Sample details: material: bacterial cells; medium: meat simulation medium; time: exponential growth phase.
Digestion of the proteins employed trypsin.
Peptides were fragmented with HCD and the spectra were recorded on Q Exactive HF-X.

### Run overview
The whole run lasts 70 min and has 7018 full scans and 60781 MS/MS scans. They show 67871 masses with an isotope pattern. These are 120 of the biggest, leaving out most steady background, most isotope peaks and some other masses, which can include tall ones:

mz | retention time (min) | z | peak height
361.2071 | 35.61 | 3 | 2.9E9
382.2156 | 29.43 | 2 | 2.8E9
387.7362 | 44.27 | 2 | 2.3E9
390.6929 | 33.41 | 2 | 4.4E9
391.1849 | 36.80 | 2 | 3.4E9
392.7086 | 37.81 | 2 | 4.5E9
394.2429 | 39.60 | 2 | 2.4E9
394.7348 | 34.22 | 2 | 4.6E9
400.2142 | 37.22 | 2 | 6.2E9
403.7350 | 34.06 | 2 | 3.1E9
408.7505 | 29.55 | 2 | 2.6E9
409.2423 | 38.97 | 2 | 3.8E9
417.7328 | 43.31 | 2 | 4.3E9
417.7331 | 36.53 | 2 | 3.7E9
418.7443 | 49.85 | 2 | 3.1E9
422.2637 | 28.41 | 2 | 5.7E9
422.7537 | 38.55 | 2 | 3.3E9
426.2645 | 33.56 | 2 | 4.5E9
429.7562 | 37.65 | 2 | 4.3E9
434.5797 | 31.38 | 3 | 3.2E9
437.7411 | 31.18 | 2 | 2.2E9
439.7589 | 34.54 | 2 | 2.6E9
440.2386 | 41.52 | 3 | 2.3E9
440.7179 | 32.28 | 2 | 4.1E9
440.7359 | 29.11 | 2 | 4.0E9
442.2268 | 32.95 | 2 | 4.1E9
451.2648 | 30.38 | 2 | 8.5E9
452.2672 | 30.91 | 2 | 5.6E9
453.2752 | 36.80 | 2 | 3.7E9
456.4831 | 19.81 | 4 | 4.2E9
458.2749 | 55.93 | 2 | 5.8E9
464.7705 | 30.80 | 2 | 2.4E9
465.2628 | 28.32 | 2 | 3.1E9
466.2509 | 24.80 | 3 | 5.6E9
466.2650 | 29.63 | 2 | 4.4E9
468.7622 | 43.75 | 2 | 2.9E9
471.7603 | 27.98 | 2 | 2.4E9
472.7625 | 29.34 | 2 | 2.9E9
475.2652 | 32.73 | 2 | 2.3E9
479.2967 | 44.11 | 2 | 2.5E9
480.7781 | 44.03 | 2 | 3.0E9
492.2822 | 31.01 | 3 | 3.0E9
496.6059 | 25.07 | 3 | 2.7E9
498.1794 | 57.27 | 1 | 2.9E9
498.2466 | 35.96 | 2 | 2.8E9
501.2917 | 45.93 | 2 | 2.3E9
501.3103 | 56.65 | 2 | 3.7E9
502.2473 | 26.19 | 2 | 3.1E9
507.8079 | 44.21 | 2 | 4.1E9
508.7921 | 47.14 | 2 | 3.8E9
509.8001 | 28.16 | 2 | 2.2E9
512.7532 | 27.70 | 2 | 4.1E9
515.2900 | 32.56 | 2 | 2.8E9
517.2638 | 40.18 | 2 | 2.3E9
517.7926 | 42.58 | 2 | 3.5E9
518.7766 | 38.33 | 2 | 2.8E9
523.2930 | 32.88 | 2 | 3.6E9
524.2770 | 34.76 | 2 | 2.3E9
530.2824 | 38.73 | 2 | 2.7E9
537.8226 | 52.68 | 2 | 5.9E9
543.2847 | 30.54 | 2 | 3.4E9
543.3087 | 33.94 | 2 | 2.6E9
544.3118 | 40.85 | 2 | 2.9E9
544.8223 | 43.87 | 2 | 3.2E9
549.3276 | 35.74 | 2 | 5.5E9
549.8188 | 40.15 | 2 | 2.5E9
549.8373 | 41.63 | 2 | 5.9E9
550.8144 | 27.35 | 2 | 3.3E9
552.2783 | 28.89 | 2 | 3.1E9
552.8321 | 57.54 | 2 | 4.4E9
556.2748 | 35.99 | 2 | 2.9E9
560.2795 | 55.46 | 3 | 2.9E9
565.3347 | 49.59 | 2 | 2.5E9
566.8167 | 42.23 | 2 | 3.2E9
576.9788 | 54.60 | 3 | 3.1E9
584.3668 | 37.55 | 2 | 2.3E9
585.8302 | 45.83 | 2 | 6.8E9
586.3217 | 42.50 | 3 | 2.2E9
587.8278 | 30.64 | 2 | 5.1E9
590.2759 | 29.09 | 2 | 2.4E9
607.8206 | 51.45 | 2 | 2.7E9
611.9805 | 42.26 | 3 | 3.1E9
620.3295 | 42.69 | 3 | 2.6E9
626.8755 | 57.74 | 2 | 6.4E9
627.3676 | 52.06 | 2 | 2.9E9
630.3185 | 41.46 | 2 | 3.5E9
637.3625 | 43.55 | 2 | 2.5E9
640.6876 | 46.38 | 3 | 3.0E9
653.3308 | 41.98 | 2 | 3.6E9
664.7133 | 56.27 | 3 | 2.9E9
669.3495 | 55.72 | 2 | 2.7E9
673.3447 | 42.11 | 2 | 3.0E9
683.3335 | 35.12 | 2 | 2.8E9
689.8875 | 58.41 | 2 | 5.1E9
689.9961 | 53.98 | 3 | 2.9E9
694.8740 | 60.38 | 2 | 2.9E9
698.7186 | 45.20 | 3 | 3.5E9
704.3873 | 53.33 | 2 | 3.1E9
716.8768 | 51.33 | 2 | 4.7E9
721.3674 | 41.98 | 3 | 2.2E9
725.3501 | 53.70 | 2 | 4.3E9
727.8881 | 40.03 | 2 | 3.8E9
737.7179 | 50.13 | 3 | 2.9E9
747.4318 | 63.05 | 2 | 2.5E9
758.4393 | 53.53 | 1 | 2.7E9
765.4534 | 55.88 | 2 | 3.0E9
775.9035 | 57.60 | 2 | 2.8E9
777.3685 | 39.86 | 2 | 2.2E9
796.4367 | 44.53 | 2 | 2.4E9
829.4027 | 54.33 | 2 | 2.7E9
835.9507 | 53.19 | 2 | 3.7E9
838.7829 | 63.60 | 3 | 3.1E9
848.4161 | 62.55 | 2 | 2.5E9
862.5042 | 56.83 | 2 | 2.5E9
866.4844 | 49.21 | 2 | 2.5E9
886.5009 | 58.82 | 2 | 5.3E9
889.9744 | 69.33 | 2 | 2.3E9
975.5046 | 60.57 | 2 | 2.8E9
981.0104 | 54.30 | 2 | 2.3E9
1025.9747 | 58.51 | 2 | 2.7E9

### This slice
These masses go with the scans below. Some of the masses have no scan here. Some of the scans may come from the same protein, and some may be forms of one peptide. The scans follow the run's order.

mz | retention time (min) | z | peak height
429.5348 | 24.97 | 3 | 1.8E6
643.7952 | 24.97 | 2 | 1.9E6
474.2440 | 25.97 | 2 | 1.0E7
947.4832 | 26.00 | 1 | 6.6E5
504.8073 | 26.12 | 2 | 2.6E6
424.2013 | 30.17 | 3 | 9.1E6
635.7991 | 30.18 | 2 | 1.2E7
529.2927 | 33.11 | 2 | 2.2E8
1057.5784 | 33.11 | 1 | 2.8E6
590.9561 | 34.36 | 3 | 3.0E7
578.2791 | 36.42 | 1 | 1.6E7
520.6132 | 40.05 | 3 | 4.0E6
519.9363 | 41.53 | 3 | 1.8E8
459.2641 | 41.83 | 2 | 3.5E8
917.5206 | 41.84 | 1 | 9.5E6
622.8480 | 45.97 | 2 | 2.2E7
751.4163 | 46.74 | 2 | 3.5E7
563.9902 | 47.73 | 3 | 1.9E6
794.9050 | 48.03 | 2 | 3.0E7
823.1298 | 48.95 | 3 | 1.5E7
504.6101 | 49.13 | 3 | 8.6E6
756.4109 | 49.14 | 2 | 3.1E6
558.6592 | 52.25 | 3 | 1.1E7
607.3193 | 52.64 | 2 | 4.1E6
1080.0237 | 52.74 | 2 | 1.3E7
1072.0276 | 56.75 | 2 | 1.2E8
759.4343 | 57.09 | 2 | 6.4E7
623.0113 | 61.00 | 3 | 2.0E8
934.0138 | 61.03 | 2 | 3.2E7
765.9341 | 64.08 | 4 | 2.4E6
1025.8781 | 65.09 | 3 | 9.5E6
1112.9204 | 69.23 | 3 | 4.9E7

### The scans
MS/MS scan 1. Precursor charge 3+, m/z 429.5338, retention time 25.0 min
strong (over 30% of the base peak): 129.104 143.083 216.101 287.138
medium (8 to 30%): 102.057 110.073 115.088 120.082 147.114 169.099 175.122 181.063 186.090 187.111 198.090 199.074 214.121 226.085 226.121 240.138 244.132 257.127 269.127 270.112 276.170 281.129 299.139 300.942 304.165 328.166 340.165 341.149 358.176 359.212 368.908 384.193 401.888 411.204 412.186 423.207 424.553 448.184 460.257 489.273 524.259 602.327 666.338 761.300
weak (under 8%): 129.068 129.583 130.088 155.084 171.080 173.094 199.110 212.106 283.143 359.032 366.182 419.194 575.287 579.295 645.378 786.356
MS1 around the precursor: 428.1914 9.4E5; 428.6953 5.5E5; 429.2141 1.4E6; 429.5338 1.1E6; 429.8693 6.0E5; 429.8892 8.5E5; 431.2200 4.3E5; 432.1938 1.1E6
Peak assignments:
  175.122 y1
  276.170 y2
  423.207 y3
  212.106 y3^2
  524.259 y4
  786.356 y6
  129.583 y2-H2O^2
  460.257 y4-CH4SO
  575.287 y5-CH4SO
  226.085 b2-H2O
  102.057 a1
  216.101 a2
  120.082 F immonium
Possible identities:
* ENEKFDTM(ox)TR - 0.99
Source protein: DEAD-box ATP-dependent RNA helicase CshA (cshA, A0AB35FXF3)

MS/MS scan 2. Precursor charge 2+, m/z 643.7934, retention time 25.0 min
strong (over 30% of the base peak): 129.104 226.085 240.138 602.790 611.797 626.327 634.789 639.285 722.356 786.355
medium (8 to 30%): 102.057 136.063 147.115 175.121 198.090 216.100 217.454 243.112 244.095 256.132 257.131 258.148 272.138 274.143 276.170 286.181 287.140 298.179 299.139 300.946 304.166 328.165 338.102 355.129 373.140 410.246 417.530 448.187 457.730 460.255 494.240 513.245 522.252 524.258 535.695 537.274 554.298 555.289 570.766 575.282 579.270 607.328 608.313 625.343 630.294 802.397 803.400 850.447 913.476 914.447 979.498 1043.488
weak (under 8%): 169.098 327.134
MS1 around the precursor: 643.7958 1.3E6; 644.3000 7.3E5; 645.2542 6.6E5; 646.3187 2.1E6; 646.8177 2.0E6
Same neutral mass as scan 1, in a different charge state and at about the same time. Recurring here: scan 1's y1, y2, y4 and y6.
Peak assignments:
  175.121 y1
  276.170 y2
  524.258 y4
  639.285 y5
  786.355 y6
  914.447 y7
  457.730 y7^2
  1043.488 y8
  522.252 y8^2
  579.270 y9^2
  244.095 b2
  373.140 b3
  460.255 y4-CH4SO
  575.282 y5-CH4SO
  722.356 y6-CH4SO
  850.447 y7-CH4SO
  979.498 y8-CH4SO
  513.245 y8-H2O^2
  570.766 y9-NH3^2
  226.085 b2-H2O
  355.129 b3-H2O
  630.294 b5-H2O
  102.057 a1
  216.100 a2
  611.797 prec-CH4SO^2
  634.789 prec-H2O^2
Possible identities:
* ENEKFDTM(ox)TR - 0.99
Source protein: DEAD-box ATP-dependent RNA helicase CshA (cshA, A0AB35FXF3)

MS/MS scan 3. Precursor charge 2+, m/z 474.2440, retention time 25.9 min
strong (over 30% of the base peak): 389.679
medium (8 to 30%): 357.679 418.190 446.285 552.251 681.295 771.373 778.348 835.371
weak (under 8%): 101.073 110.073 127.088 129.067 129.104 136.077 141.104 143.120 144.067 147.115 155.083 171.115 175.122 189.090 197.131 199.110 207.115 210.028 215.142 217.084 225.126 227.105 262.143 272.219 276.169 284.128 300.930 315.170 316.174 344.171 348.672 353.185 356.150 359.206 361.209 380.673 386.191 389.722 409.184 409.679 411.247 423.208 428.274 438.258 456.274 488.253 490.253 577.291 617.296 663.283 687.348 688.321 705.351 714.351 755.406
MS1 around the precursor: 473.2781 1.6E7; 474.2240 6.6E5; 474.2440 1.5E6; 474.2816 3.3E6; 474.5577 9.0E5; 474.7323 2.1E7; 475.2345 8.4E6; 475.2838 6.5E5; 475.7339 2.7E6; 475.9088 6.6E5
Peak assignments:
  147.115 y1
  262.143 y2
  361.209 y3
  490.253 y4
  577.291 y5
  705.351 y6
  129.104 y1-H2O
  687.348 y6-H2O
  688.321 y6-NH3
  344.171 y6-H2O^2
  225.126 b2-H2O
  353.185 b3-H2O
  215.142 a2
  101.073 Q immonium
Possible identities:
* EIQSEVDK - 0.90
Source protein: DEAD-box ATP-dependent RNA helicase CshA (cshA, A0AB35FXF3)
Probably co-isolated: LGPEEM(ox)TR (2+), giving b2 171.115, y1 175.122, y2 276.169, y3 423.208, y4 552.251, y5 681.295, y6 778.348, y7 835.371

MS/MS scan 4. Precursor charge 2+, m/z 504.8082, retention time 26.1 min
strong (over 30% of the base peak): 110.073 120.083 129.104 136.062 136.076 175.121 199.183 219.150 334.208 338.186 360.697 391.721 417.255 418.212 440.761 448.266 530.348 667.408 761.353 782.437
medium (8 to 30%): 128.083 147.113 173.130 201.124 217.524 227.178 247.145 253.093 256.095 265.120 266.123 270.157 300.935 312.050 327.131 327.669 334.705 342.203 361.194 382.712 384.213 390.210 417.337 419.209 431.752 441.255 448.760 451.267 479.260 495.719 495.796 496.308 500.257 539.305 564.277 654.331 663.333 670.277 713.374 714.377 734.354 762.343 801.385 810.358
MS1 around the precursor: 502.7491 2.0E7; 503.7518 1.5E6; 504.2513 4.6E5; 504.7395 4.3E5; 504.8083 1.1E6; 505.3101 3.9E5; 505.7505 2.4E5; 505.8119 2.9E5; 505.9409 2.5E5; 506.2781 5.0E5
Peak assignments:
  147.113 y1
  417.255 y3
  530.348 y4
  667.408 y5
  334.208 y5^2
  782.437 y6
  391.721 y6^2
  448.266 y7^2
  227.178 b2
  342.203 b3
  479.260 b4
  431.752 b7^2
  129.104 y1-H2O
  382.712 y6-H2O^2
  199.183 a2
  495.796 prec-H2O^2
  110.073 H immonium
Possible identities:
* LLDHINRK - 0.99
Source protein: DEAD-box ATP-dependent RNA helicase CshA (cshA, A0AB35FXF3)

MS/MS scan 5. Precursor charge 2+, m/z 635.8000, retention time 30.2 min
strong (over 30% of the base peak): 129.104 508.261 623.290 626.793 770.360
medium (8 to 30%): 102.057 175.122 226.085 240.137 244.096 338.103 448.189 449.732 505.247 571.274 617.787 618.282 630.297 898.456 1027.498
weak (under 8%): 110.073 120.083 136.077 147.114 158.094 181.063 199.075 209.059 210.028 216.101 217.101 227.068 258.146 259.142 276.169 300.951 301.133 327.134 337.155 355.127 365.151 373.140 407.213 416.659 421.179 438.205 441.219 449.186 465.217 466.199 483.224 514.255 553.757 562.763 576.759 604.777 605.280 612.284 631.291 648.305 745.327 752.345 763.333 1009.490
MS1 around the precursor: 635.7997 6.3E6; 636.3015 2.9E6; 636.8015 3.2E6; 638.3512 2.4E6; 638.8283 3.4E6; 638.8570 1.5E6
Relative to scan 2, the neutral mass is about 15.99 Da lighter. Recurring here: scan 2's b2, b3, y1 and y2. Shifted by that mass, divided by the ion's charge: that scan's y4 to 508.261, y5 to 623.290, y6 to 770.360, y7 to 898.456, y7^2 to 449.732.
Peak assignments:
  175.122 y1
  276.169 y2
  407.213 y3
  508.261 y4
  623.290 y5
  770.360 y6
  898.456 y7
  449.732 y7^2
  1027.498 y8
  514.255 y8^2
  571.274 y9^2
  244.096 b2
  373.140 b3
  648.305 b5
  763.333 b6
  158.094 y1-NH3
  259.142 y2-NH3
  605.280 y5-H2O
  752.345 y6-H2O
  441.219 y7-NH3^2
  1009.490 y8-H2O
  505.247 y8-H2O^2
  562.763 y9-NH3^2
  226.085 b2-H2O
  227.068 b2-NH3
  355.127 b3-H2O
  483.224 b4-H2O
  630.297 b5-H2O
  745.327 b6-H2O
  102.057 a1
  216.101 a2
  626.793 prec-H2O^2
  240.137 int(EK-H2O)
  258.146 int(EK)
  120.083 F immonium
Possible identities:
* ENEKFDTMTR - 0.99
Source protein: DEAD-box ATP-dependent RNA helicase CshA (cshA, A0AB35FXF3)

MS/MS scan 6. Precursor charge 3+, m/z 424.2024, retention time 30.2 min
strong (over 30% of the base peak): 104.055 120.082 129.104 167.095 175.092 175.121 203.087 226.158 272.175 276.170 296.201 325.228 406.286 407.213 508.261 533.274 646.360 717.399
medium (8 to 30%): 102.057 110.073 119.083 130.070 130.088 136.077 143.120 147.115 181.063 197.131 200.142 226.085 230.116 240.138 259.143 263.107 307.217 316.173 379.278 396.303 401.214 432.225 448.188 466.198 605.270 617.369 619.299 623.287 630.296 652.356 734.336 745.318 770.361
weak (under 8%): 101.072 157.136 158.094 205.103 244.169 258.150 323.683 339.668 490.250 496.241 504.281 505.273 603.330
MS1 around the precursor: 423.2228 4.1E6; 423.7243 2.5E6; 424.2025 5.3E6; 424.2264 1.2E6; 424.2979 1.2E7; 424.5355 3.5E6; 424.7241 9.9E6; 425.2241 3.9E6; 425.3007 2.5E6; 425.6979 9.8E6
The same neutral mass as scan 5, in a different charge state and at about the same time. The peaks in common include that scan's y1, y2, y3, y4, y5 and y6.
Peak assignments:
  175.121 y1
  276.170 y2
  407.213 y3
  508.261 y4
  623.287 y5
  770.361 y6
  158.094 y1-NH3
  259.143 y2-NH3
  490.250 y4-H2O
  226.085 b2-H2O
  630.296 b5-H2O
  745.318 b6-H2O
  102.057 a1
  104.055 M immonium
  120.082 F immonium
Possible identities:
* ENEKFDTMTR - 0.99
Source protein: DEAD-box ATP-dependent RNA helicase CshA (cshA, A0AB35FXF3)
Probably co-isolated: MALTQER (2+), giving b2 203.087, b3 316.173, y3 432.225, y4 533.274, y5 646.360, y6 717.399

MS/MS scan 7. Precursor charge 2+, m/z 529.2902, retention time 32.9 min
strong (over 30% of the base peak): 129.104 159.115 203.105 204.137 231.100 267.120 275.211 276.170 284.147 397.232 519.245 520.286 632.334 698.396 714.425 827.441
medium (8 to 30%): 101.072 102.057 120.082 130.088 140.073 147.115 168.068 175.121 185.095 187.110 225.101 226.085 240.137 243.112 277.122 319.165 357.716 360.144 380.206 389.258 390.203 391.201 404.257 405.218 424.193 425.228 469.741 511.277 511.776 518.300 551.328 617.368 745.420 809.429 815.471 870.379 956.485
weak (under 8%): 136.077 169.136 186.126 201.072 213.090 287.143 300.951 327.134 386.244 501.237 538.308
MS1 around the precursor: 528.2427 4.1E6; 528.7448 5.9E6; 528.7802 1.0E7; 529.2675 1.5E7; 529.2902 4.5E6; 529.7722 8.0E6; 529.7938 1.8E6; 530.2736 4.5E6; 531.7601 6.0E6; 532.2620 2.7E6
Peak assignments:
  175.121 y1
  276.170 y2
  389.258 y3
  518.300 y4
  617.368 y5
  714.425 y6
  357.716 y6^2
  815.471 y7
  243.112 b2
  225.101 b2-H2O
  226.085 b2-NH3
  327.134 b3-NH3
  424.193 b4-NH3
  101.072 a1
  520.286 prec-H2O^2
  102.057 E immonium
Possible identities:
* QNTPVEITR - 0.99
Source protein: DEAD-box ATP-dependent RNA helicase CshA (cshA, A0AB35FXF3)

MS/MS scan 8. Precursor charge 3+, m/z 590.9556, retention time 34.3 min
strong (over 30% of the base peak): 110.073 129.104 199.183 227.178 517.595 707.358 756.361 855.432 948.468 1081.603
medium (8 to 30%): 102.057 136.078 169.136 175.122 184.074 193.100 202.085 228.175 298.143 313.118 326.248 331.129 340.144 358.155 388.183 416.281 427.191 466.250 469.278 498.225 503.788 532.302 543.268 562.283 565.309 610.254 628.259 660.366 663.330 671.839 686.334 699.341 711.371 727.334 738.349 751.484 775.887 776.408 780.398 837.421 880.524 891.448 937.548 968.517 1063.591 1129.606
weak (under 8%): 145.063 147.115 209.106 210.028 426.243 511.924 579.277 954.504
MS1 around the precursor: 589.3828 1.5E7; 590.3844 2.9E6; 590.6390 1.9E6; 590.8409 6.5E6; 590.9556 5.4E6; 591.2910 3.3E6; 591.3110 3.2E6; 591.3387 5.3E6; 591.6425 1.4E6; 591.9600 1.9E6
Peak assignments:
  175.122 y1
  562.283 y4
  663.330 y5
  891.448 y7
  948.468 y8
  543.268 y9^2
  671.839 y12^2
  707.358 y13^2
  775.887 y14^2
  517.595 y14^3
  358.155 b3
  686.334 b7
  498.225 b10^2
  340.144 b3-H2O
  193.100 a2
  110.073 H immonium
  136.078 Y immonium
Possible identities:
* GYHASGLHGDLTQQMR - 0.99
Source protein: DEAD-box ATP-dependent RNA helicase CshA (cshA, A0AB35FXF3)

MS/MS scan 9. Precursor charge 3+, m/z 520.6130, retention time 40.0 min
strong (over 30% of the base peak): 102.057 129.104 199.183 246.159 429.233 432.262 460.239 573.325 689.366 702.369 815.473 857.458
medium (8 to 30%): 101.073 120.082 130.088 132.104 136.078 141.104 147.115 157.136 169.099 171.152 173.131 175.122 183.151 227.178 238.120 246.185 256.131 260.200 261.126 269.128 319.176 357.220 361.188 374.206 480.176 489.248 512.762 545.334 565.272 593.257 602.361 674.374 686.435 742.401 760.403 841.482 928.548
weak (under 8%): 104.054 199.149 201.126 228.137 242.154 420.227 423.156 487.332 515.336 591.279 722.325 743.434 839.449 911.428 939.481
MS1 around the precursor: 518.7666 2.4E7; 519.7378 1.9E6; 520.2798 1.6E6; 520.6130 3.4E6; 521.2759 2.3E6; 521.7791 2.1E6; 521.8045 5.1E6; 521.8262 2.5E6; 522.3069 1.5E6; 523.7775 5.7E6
Peak assignments:
  175.122 y1
  246.159 y2
  361.188 y3
  489.248 y4
  689.366 y6
  760.403 y7
  857.458 y8
  429.233 y8^2
  460.239 b4
  573.325 b5
  702.369 b6
  839.449 y8-H2O
  420.227 y8-H2O^2
  939.481 b9-H2O
  674.374 a6
  141.104 int(PA-CO)
  169.099 int(PA)
  173.131 int(SL-CO)
  201.126 int(SL)
  238.120 int(PAS-H2O)
  242.154 int(LQ)
  256.131 int(PAS)
  101.073 Q immonium
  102.057 E immonium
  104.054 M immonium
Possible identities:
* RMTALEPASLQDAR via the M+1 peak - 0.99
Source protein: DEAD-box ATP-dependent RNA helicase CshA (cshA, A0AB35FXF3)

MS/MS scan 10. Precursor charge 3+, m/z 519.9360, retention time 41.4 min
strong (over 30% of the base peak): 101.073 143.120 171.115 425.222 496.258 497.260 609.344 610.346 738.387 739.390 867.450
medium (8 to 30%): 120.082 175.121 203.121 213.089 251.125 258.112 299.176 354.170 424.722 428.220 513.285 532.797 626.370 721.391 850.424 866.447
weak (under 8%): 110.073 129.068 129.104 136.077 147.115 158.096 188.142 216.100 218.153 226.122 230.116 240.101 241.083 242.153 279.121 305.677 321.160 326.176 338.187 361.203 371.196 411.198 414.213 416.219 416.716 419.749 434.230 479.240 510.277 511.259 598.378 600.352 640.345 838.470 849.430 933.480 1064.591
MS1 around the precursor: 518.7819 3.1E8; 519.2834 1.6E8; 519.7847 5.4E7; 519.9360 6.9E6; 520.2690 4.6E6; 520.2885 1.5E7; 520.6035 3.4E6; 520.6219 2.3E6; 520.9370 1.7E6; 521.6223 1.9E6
Peak assignments:
  147.115 y1
  218.153 y2
  419.749 y7^2
  1064.591 y9
  532.797 y9^2
  640.345 y11^2
  279.121 b2
  129.104 y1-H2O
  251.125 a2
  101.073 Q immonium
  110.073 H immonium
  120.082 F immonium
Possible identities:
* FMTNPEHIQIEAK - 0.90
Source protein: DEAD-box ATP-dependent RNA helicase CshA (cshA, A0AB35FXF3)
Probably co-isolated: GLQEIASYR (2+), giving b2 171.115, y1 175.121, b3 299.176, y2 338.187, y3 425.222, b4 428.220, y4 496.258, y5 609.344, y6 738.387, y7 866.447

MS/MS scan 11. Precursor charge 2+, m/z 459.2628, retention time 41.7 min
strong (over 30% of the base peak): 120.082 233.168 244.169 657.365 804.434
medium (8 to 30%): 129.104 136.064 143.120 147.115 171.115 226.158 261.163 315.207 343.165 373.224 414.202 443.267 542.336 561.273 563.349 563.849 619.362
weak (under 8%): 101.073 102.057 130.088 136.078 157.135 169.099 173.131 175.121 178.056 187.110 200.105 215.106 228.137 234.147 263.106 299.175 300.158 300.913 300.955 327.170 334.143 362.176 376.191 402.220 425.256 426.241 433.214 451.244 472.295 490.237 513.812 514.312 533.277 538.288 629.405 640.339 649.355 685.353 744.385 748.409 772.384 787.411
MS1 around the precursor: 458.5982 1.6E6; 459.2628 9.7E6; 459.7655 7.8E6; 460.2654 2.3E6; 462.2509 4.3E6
Peak assignments:
  147.115 y1
  244.169 y2
  315.207 y3
  443.267 y4
  542.336 y5
  657.365 y6
  804.434 y7
  261.163 b2
  376.191 b3
  129.104 y1-H2O
  130.088 y1-NH3
  226.158 y2-H2O
  425.256 y4-H2O
  426.241 y4-NH3
  640.339 y6-NH3
  787.411 y7-NH3
  233.168 a2
  169.099 int(AP)
  187.110 int(DV-CO)
  200.105 int(QA)
  215.106 int(DV)
  228.137 int(VQ)
  263.106 int(FD)
  299.175 int(VQA)
  343.165 int(DVQ)
  362.176 int(FDV)
  414.202 int(DVQA)
  490.237 int(FDVQ)
  101.073 Q immonium
  120.082 F immonium
Possible identities:
* IFDVQAPK - 0.99
Source protein: DEAD-box ATP-dependent RNA helicase CshA (cshA, A0AB35FXF3)
Probably co-isolated: LGEFVPTR (2+), giving b2 171.115, y1 175.121, b3 300.158, y3 373.224, y4 472.295, y5 619.362, y6 748.409

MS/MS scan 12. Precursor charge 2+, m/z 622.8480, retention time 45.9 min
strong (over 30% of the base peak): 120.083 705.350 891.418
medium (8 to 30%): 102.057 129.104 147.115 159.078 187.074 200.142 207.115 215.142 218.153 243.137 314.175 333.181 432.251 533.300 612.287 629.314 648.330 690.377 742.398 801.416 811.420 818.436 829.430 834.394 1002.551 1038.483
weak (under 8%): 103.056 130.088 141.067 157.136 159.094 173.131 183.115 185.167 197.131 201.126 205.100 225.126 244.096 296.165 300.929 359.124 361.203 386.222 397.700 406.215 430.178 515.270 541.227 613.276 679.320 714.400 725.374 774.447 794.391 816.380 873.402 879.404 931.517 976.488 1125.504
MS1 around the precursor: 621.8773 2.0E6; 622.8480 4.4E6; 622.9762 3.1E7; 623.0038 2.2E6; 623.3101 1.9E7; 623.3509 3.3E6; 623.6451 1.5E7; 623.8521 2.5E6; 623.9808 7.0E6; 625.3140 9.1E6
Peak assignments:
  147.115 y1
  690.377 y6
  818.436 y7
  931.517 y8
  1002.551 y9
  243.137 b2
  314.175 b3
  129.104 y1-H2O
  130.088 y1-NH3
  801.416 y7-NH3
  225.126 b2-H2O
  296.165 b3-H2O
  102.057 a1
  215.142 a2
Possible identities:
* ELAIQTAEELK - 0.99
Source protein: DEAD-box ATP-dependent RNA helicase CshA (cshA, A0AB35FXF3)
Probably co-isolated: KAWENLSFGEGDTVDAK (3+), giving b2 200.142, y2 218.153, y3 333.181, b3 386.222, y4 432.251, b4 515.270, y5 533.300, b5 629.314, y6 648.330, y7 705.350, b6 742.398, b7 829.430, y8 834.394, y9 891.418, y10 1038.483

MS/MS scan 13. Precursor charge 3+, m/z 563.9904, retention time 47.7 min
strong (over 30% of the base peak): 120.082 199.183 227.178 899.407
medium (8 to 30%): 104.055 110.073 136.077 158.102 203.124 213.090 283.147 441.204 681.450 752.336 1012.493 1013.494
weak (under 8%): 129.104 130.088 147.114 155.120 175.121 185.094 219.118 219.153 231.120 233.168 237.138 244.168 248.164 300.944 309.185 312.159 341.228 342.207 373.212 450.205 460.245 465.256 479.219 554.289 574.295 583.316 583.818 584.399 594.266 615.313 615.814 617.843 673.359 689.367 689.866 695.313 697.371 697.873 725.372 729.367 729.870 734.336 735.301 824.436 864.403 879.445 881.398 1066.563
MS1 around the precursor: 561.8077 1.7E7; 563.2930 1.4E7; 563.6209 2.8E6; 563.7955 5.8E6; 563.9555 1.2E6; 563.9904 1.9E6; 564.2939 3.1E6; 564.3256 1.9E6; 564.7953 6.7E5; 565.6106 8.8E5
Peak assignments:
  175.121 y1
  584.399 y5
  681.450 y6
  341.228 y6^2
  617.843 y11^2
  213.090 b2-NH3
  673.359 b6-NH3
  104.055 M immonium
  120.082 F immonium
Possible identities:
* QTLLFSATM(ox)PPAIKR - 0.90
Source protein: DEAD-box ATP-dependent RNA helicase CshA (cshA, A0AB35FXF3)

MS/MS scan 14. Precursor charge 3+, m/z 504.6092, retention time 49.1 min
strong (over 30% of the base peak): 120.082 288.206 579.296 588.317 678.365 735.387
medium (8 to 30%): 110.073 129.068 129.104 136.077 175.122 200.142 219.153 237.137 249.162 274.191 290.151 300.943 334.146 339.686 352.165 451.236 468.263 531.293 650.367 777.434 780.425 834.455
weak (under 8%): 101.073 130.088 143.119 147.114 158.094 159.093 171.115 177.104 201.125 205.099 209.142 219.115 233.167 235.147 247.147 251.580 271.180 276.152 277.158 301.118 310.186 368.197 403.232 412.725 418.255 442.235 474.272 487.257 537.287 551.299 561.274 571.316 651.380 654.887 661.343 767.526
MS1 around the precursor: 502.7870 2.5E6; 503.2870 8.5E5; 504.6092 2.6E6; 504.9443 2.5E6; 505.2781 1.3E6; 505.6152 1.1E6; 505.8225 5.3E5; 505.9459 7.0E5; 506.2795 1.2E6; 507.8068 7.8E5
Peak assignments:
  175.122 y1
  288.206 y2
  403.232 y3
  474.272 y4
  531.293 y5
  588.317 y6
  735.387 y7
  368.197 y7^2
  834.455 y8
  237.137 b2
  352.165 b3
  451.236 b4
  579.296 b5
  290.151 b5^2
  678.365 b6
  339.686 b6^2
  777.434 b7
  158.094 y1-NH3
  271.180 y2-NH3
  661.343 b6-NH3
  209.142 a2
  551.299 a5
  650.367 a6
  129.068 int(GA)
  177.104 int(FG-CO)
  205.099 int(FG)
  219.153 int(VF-CO)
  247.147 int(VF)
  301.118 int(GGAD)
  442.235 int(VDVQ)
  101.073 Q immonium
  110.073 H immonium
  120.082 F immonium
Possible identities:
* HVDVQVVFGGADIR - 0.99
Source protein: DEAD-box ATP-dependent RNA helicase CshA (cshA, A0AB35FXF3)

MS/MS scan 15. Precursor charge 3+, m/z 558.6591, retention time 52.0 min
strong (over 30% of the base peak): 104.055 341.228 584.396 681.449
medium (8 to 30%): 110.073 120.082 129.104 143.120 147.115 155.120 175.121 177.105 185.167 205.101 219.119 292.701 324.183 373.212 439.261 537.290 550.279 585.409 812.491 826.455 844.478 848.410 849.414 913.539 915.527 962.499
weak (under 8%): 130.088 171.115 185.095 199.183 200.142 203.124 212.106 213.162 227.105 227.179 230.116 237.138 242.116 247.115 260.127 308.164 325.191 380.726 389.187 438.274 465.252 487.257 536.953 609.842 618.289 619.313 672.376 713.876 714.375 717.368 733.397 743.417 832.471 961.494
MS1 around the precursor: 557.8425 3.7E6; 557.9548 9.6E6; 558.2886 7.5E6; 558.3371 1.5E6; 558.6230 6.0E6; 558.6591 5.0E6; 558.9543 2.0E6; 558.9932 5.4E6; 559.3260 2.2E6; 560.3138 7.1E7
Relative to scan 13, this peptide measures about 15.99 Da lighter. Recurring here: that scan's y1, y5, y6 and y6^2. Shifted by that mass, divided by the ion's charge: scan 13's y11^2 to 609.842.
Peak assignments:
  175.121 y1
  584.396 y5
  292.701 y5^2
  681.449 y6
  341.228 y6^2
  812.491 y7
  913.539 y8
  609.842 y11^2
  230.116 b2
  200.142 y3-NH3^2
  212.106 b2-H2O
  325.191 b3-H2O
  438.274 b4-H2O
  439.261 b4-NH3
  672.376 b6-H2O
  743.417 b7-H2O
  199.183 int(LL-CO)
  227.179 int(LL)
  242.116 int(SAT-H2O)
  260.127 int(SAT)
  104.055 M immonium
  120.082 F immonium
Possible identities:
* QTLLFSATMPPAIKR - 0.99
Source protein: DEAD-box ATP-dependent RNA helicase CshA (cshA, A0AB35FXF3)
Probably co-isolated: M(ox)VLDVHLMVMNPEK (3+), giving y1 147.115, b2 247.115, y3 373.212, y4 487.257, y6 717.368, y7 848.410, y8 961.494

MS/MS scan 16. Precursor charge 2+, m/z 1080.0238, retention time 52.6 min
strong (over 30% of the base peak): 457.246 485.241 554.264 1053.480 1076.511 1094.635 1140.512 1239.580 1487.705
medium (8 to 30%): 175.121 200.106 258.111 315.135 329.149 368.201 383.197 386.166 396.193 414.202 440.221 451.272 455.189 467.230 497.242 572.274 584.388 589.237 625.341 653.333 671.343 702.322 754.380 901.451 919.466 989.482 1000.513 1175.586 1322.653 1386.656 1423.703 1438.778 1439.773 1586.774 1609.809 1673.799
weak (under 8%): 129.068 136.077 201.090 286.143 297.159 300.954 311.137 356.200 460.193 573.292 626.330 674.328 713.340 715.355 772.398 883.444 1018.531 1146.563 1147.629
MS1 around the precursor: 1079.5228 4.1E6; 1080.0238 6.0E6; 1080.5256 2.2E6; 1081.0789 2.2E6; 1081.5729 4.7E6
Peak assignments:
  175.121 y1
  451.272 y3
  713.340 y5
  1053.480 y8
  1140.512 y9
  1239.580 y10
  1386.656 y11
  1487.705 y12
  1586.774 y13
  1673.799 y14
  129.068 b2
  200.106 b3
  329.149 b4
  485.241 b6
  572.274 b7
  671.343 b8
  772.398 b9
  919.466 b10
  1018.531 b11
  989.482 y8-CH4SO
  1076.511 y9-CH4SO
  1175.586 y10-CH4SO
  1322.653 y11-CH4SO
  1423.703 y12-CH4SO
  1609.809 y14-CH4SO
  311.137 b4-H2O
  467.230 b6-H2O
  554.264 b7-H2O
  653.333 b8-H2O
  754.380 b9-H2O
  901.451 b10-H2O
  1000.513 b11-H2O
  457.246 a6
  201.090 int(AE)
  258.111 int(GAE)
  286.143 int(EGV)
  315.135 int(GAEG)
  136.077 Y immonium
Possible identities:
* AGAEGVSVTFVSPNEM(ox)DYLR via the M+1 peak - 0.99
Source protein: DEAD-box ATP-dependent RNA helicase CshA (cshA, A0AB35FXF3)

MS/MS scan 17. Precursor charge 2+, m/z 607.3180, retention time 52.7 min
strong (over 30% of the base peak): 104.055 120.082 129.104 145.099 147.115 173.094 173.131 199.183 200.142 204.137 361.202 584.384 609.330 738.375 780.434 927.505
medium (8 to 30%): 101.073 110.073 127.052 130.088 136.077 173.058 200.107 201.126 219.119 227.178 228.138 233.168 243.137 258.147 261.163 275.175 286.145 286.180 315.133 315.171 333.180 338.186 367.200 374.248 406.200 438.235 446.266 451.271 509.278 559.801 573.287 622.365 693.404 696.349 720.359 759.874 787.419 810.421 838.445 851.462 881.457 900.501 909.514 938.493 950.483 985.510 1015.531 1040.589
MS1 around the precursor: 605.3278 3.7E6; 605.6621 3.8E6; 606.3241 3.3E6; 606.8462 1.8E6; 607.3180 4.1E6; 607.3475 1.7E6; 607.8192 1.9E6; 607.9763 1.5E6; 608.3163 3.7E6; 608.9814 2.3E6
Peak assignments: no assignments
Possible identities: no confident match

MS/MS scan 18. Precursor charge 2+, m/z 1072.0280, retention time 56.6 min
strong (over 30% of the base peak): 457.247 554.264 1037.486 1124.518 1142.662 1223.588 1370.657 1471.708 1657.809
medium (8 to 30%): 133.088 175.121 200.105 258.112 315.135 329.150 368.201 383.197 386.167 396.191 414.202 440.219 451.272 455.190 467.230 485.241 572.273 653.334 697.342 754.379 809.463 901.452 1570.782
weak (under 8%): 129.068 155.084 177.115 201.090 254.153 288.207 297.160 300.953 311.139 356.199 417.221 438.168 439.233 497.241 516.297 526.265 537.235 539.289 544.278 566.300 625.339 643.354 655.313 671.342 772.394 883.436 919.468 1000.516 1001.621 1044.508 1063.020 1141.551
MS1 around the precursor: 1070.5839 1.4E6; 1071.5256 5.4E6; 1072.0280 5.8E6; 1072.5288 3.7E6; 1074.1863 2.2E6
Peak assignments:
  175.121 y1
  288.207 y2
  451.272 y3
  566.300 y4
  697.342 y5
  1037.486 y8
  1124.518 y9
  1223.588 y10
  1370.657 y11
  1471.708 y12
  1570.782 y13
  1657.809 y14
  129.068 b2
  200.105 b3
  329.150 b4
  485.241 b6
  572.273 b7
  671.342 b8
  772.394 b9
  919.468 b10
  311.139 b4-H2O
  467.230 b6-H2O
  554.264 b7-H2O
  653.334 b8-H2O
  754.379 b9-H2O
  901.452 b10-H2O
  1000.516 b11-H2O
  457.247 a6
  544.278 a7
  1063.020 prec-NH3^2
  201.090 int(AE)
  258.112 int(GAE)
  315.135 int(GAEG)
Possible identities:
* AGAEGVSVTFVSPNEMDYLR via the M+1 peak - 0.99
Source protein: DEAD-box ATP-dependent RNA helicase CshA (cshA, A0AB35FXF3)

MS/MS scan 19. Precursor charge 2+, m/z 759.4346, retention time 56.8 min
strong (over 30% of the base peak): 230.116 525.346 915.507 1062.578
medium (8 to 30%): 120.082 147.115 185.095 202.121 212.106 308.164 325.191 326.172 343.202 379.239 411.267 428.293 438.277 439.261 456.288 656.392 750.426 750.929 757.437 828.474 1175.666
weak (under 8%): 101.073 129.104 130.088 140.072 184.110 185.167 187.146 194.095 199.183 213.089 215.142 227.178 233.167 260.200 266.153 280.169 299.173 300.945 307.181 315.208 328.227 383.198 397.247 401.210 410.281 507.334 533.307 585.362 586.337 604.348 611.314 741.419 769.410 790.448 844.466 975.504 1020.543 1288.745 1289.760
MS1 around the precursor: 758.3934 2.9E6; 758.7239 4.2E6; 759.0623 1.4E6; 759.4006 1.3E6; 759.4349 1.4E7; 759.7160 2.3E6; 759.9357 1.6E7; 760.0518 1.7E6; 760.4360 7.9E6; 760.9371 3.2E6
Against scan 15, this peptide measures about 156.10 Da lighter. Recurring here: that scan's b2. Moved by the same mass: scan 15's y5 to 428.293 (y4 here), y6 to 525.346 (y5 here), y7 to 656.392 (y6 here), y8 to 757.437 (y7 here).
Peak assignments:
  147.115 y1
  260.200 y2
  428.293 y4
  525.346 y5
  656.392 y6
  757.437 y7
  828.474 y8
  915.507 y9
  1062.578 y10
  1175.666 y11
  1288.745 y12
  230.116 b2
  343.202 b3
  456.288 b4
  129.104 y1-H2O
  130.088 y1-NH3
  410.281 y4-H2O
  411.267 y4-NH3
  212.106 b2-H2O
  213.089 b2-NH3
  325.191 b3-H2O
  326.172 b3-NH3
  438.277 b4-H2O
  439.261 b4-NH3
  844.466 b8-H2O
  975.504 b9-H2O
  101.073 a1
  202.121 a2
  315.208 a3
  750.426 prec-H2O^2
  187.146 int(TL-CO)
  199.183 int(LL-CO)
  215.142 int(TL)
  227.178 int(LL)
  266.153 int(PPA)
  328.227 int(TLL)
  379.239 int(PPAI)
  120.082 F immonium
  750.929 prec-H2O^2 M+1
Possible identities:
* QTLLFSATMPPAIK - 0.99
Source protein: DEAD-box ATP-dependent RNA helicase CshA (cshA, A0AB35FXF3)

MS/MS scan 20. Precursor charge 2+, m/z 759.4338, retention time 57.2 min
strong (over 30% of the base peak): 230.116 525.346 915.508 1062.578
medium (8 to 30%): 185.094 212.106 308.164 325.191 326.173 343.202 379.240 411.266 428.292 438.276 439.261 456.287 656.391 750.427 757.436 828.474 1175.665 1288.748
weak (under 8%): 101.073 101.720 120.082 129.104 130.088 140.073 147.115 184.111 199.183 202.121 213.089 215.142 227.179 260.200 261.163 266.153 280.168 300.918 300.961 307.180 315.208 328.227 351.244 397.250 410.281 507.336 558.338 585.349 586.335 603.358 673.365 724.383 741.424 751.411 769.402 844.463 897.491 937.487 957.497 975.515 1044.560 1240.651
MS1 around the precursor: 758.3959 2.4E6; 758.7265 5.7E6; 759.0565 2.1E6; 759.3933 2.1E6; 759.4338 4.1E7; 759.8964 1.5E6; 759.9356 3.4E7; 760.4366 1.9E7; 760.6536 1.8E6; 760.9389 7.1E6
Same precursor as scan 19 and at about the same time. Recurring here: that scan's y5, y6, y7, y8, y9, y10, y11 and y12.
Peak assignments:
  147.115 y1
  260.200 y2
  428.292 y4
  525.346 y5
  656.391 y6
  757.436 y7
  828.474 y8
  915.508 y9
  1062.578 y10
  1175.665 y11
  1288.748 y12
  230.116 b2
  343.202 b3
  456.287 b4
  603.358 b5
  129.104 y1-H2O
  130.088 y1-NH3
  410.281 y4-H2O
  411.266 y4-NH3
  897.491 y9-H2O
  1044.560 y10-H2O
  212.106 b2-H2O
  213.089 b2-NH3
  325.191 b3-H2O
  326.173 b3-NH3
  438.276 b4-H2O
  439.261 b4-NH3
  585.349 b5-H2O
  586.335 b5-NH3
  673.365 b6-NH3
  844.463 b8-H2O
  975.515 b9-H2O
  1240.651 b12-H2O
  101.073 a1
  202.121 a2
  315.208 a3
  750.427 prec-H2O^2
  199.183 int(LL-CO)
  215.142 int(TL)
  227.179 int(LL)
  261.163 int(LF)
  266.153 int(PPA)
  328.227 int(TLL)
  379.240 int(PPAI)
  120.082 F immonium
Possible identities:
* QTLLFSATMPPAIK - 0.99
Source protein: DEAD-box ATP-dependent RNA helicase CshA (cshA, A0AB35FXF3)

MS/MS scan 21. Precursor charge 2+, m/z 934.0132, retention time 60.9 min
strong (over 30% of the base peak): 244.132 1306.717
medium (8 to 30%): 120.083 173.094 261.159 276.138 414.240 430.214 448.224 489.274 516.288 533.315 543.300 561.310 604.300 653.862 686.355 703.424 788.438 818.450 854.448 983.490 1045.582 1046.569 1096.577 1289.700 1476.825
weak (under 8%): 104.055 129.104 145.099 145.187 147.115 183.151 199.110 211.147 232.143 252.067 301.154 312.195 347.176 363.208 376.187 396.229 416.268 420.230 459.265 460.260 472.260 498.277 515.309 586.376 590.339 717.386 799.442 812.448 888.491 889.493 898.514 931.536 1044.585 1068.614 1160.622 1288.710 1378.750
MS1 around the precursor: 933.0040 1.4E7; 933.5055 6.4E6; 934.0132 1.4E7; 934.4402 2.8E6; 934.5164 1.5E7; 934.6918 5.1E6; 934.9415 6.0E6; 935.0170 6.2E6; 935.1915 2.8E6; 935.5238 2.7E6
Peak assignments:
  147.115 y1
  261.159 y2
  376.187 y3
  489.274 y4
  604.300 y5
  717.386 y6
  854.448 y7
  983.490 y8
  1096.577 y9
  1306.717 y11
  653.862 y11^2
  1476.825 y13
  812.448 y14^2
  173.094 b2
  244.132 b3
  448.224 b5
  561.310 b6
  1378.750 b13
  129.104 y1-H2O
  1288.710 y11-H2O
  1289.700 y11-NH3
  430.214 b5-H2O
  543.300 b6-H2O
  145.099 a2
  420.230 a5
  533.315 a6
  183.151 int(LP-CO)
  211.147 int(LP)
  276.138 int(AFG)
  347.176 int(AAFG)
  590.339 int(PILEH)
  703.424 int(PILEHI)
  120.083 F immonium
Possible identities:
* TAAFGLPILEHIDLDNK - 0.99
Source protein: DEAD-box ATP-dependent RNA helicase CshA (cshA, A0AB35FXF3)

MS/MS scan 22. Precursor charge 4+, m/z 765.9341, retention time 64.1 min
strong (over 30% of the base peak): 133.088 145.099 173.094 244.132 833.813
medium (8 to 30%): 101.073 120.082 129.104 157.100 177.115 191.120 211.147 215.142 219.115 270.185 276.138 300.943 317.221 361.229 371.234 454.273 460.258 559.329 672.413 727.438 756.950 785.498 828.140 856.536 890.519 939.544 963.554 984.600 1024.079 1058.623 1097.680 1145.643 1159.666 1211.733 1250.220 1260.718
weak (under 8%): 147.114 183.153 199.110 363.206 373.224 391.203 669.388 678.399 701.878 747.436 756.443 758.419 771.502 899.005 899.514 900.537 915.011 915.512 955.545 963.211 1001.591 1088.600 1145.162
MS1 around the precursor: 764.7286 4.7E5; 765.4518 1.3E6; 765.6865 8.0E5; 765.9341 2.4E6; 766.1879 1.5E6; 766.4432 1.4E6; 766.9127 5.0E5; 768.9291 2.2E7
Peak assignments:
  373.224 y3
  460.258 y4
  559.329 y5
  672.413 y6
  785.498 y7
  856.536 y8
  984.600 y9
  1097.680 y10
  1211.733 y11
  727.438 y13^2
  899.005 y16^2
  955.545 y17^2
  1024.079 y18^2
  1088.600 y19^2
  1145.162 y20^2
  1250.220 y22^2
  833.813 y22^3
  890.519 y24^3
  939.544 y25^3
  963.211 y26^3
  173.094 b2
  244.132 b3
  391.203 b4
  145.099 a2
  363.206 a4
  183.153 int(LP-CO)
  191.120 int(AF-CO)
  199.110 int(PT)
  211.147 int(LP)
  219.115 int(AF)
  276.138 int(AFG)
  101.073 Q immonium
  120.082 F immonium
  899.514 y16^2 M+1
  963.554 y26^3 M+1
Possible identities:
* TAAFGLPILEHIDLDNKNIQALIVSPTR via the M+1 peak - 0.99
Source protein: DEAD-box ATP-dependent RNA helicase CshA (cshA, A0AB35FXF3)

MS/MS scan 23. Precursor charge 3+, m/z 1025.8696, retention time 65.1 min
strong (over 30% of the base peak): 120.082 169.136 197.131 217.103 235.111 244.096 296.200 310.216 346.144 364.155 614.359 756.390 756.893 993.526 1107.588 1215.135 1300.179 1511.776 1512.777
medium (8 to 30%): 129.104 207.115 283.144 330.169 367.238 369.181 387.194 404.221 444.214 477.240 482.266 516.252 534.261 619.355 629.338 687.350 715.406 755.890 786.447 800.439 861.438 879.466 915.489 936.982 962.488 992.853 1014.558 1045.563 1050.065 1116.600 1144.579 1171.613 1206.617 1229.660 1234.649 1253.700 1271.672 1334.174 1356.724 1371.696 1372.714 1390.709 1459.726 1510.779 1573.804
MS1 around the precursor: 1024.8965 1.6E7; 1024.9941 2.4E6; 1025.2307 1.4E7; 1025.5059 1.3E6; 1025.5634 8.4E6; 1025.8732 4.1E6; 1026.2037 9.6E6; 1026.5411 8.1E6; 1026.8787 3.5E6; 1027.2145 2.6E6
Peak assignments:
  404.221 y3
  614.359 y5
  715.406 y6
  786.447 y7
  915.489 y8
  1014.558 y9
  1234.649 y11
  1371.696 y12
  1573.804 y14
  879.466 y16^2
  936.982 y17^2
  993.526 y18^2
  1050.065 y19^2
  1107.588 y20^2
  1171.613 y21^2
  1215.135 y22^2
  1271.672 y23^2
  1300.179 y24^2
  1356.724 y25^2
  235.111 b2
  364.155 b3
  477.240 b4
  534.261 b5
  129.104 y1-H2O
  387.194 y3-NH3
  1206.617 y22-NH3^2
  217.103 b2-H2O
  346.144 b3-H2O
  516.252 b5-H2O
  629.338 b6-H2O
  207.115 a2
  244.096 int(QD)
  330.169 int(SEL)
  444.214 int(LSQD)
  120.082 F immonium
Possible identities:
* FSELGLSQDILDAITTHGYVEATPIQEK - 0.99
Source protein: DEAD-box ATP-dependent RNA helicase CshA (cshA, A0AB35FXF3)

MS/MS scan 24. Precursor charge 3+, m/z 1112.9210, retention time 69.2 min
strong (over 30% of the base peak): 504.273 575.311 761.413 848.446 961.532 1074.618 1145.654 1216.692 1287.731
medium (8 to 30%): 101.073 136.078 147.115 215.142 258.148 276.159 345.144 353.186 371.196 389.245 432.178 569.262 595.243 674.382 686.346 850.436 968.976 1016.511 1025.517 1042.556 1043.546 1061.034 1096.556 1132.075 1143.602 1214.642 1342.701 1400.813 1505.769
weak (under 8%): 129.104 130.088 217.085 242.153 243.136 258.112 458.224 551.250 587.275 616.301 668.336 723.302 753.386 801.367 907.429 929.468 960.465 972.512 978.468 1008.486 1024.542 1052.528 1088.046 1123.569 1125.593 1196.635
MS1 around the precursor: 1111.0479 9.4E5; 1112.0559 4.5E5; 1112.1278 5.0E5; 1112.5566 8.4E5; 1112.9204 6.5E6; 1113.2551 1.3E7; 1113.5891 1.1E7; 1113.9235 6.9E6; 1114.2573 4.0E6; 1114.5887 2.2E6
Peak assignments:
  147.115 y1
  276.159 y2
  389.245 y3
  504.273 y4
  575.311 y5
  674.382 y6
  761.413 y7
  848.446 y8
  961.532 y9
  1074.618 y10
  1145.654 y11
  1216.692 y12
  1287.731 y13
  1400.813 y14
  243.136 b2
  371.196 b3
  587.275 b5
  686.346 b6
  801.367 b7
  929.468 b8
  1042.556 b9
  1143.602 b10
  1214.642 b11
  1342.701 b12
  1505.769 b13
  753.386 b13^2
  968.976 b17^2
  1025.517 b18^2
  1061.034 b19^2
  1096.556 b20^2
  1132.075 b21^2
  129.104 y1-H2O
  130.088 y1-NH3
  258.148 y2-H2O
  353.186 b3-H2O
  569.262 b5-H2O
  668.336 b6-H2O
  1024.542 b9-H2O
  1125.593 b10-H2O
  1196.635 b11-H2O
  960.465 b17-NH3^2
  1016.511 b18-H2O^2
  1052.528 b19-NH3^2
  1088.046 b20-NH3^2
  1123.569 b21-NH3^2
  215.142 a2
  217.085 int(SE)
  242.153 int(IQ)
  258.112 int(EQ)
  345.144 int(QSE)
  432.178 int(SSEQ)
  101.073 Q immonium
  136.078 Y immonium
Possible identities:
* EIQSEVDKLTAQYSSEQLAAALLSSVADLEK - 0.99
Source protein: DEAD-box ATP-dependent RNA helicase CshA (cshA, A0AB35FXF3)

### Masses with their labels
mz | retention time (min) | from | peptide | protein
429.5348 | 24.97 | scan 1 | ENEKFDTM(ox)TR | cshA
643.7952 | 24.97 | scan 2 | ENEKFDTM(ox)TR | cshA
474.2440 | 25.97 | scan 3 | EIQSEVDK | cshA
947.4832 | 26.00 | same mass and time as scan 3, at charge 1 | EIQSEVDK | cshA
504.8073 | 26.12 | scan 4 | LLDHINRK | cshA
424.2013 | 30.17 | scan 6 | ENEKFDTMTR | cshA
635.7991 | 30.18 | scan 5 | ENEKFDTMTR | cshA
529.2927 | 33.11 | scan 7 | QNTPVEITR | cshA
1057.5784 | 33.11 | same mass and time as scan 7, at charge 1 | QNTPVEITR | cshA
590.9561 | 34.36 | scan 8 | GYHASGLHGDLTQQMR | cshA
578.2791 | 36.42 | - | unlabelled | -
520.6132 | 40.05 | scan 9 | RMTALEPASLQDAR via the M+1 peak | cshA
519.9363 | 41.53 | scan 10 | FMTNPEHIQIEAK | cshA
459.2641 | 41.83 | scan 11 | IFDVQAPK | cshA
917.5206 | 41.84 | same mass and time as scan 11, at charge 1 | IFDVQAPK | cshA
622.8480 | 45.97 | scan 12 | ELAIQTAEELK | cshA
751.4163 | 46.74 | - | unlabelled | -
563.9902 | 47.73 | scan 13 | QTLLFSATM(ox)PPAIKR | cshA
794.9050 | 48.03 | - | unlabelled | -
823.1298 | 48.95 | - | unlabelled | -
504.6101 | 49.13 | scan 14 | HVDVQVVFGGADIR | cshA
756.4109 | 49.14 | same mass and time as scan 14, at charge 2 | HVDVQVVFGGADIR | cshA
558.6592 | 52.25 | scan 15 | QTLLFSATMPPAIKR | cshA
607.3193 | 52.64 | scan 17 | unlabelled | -
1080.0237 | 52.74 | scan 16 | AGAEGVSVTFVSPNEM(ox)DYLR via the M+1 peak | cshA
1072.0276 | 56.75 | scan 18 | AGAEGVSVTFVSPNEMDYLR via the M+1 peak | cshA
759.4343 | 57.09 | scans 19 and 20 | QTLLFSATMPPAIK | cshA
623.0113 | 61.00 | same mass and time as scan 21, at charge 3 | TAAFGLPILEHIDLDNK | cshA
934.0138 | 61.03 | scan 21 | TAAFGLPILEHIDLDNK | cshA
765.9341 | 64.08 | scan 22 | TAAFGLPILEHIDLDNKNIQALIVSPTR via the M+1 peak | cshA
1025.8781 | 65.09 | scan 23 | FSELGLSQDILDAITTHGYVEATPIQEK | cshA
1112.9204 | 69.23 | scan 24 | EIQSEVDKLTAQYSSEQLAAALLSSVADLEK | cshA

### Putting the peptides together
- Scans 1, 2, 3, 4, 5, 6, 7, 8, 9, 10, 11, 12, 13, 14, 15, 16, 18, 19, 20, 21, 22, 23 and 24: 17 peptides of DEAD-box ATP-dependent RNA helicase CshA (cshA, A0AB35FXF3). These scans cover residues 3-30, 52-90, 97-110, 130-137, 176-190, 195-207, 223-240, 263-278, 333-352, 361-374 and 396-435 of its 542 residues.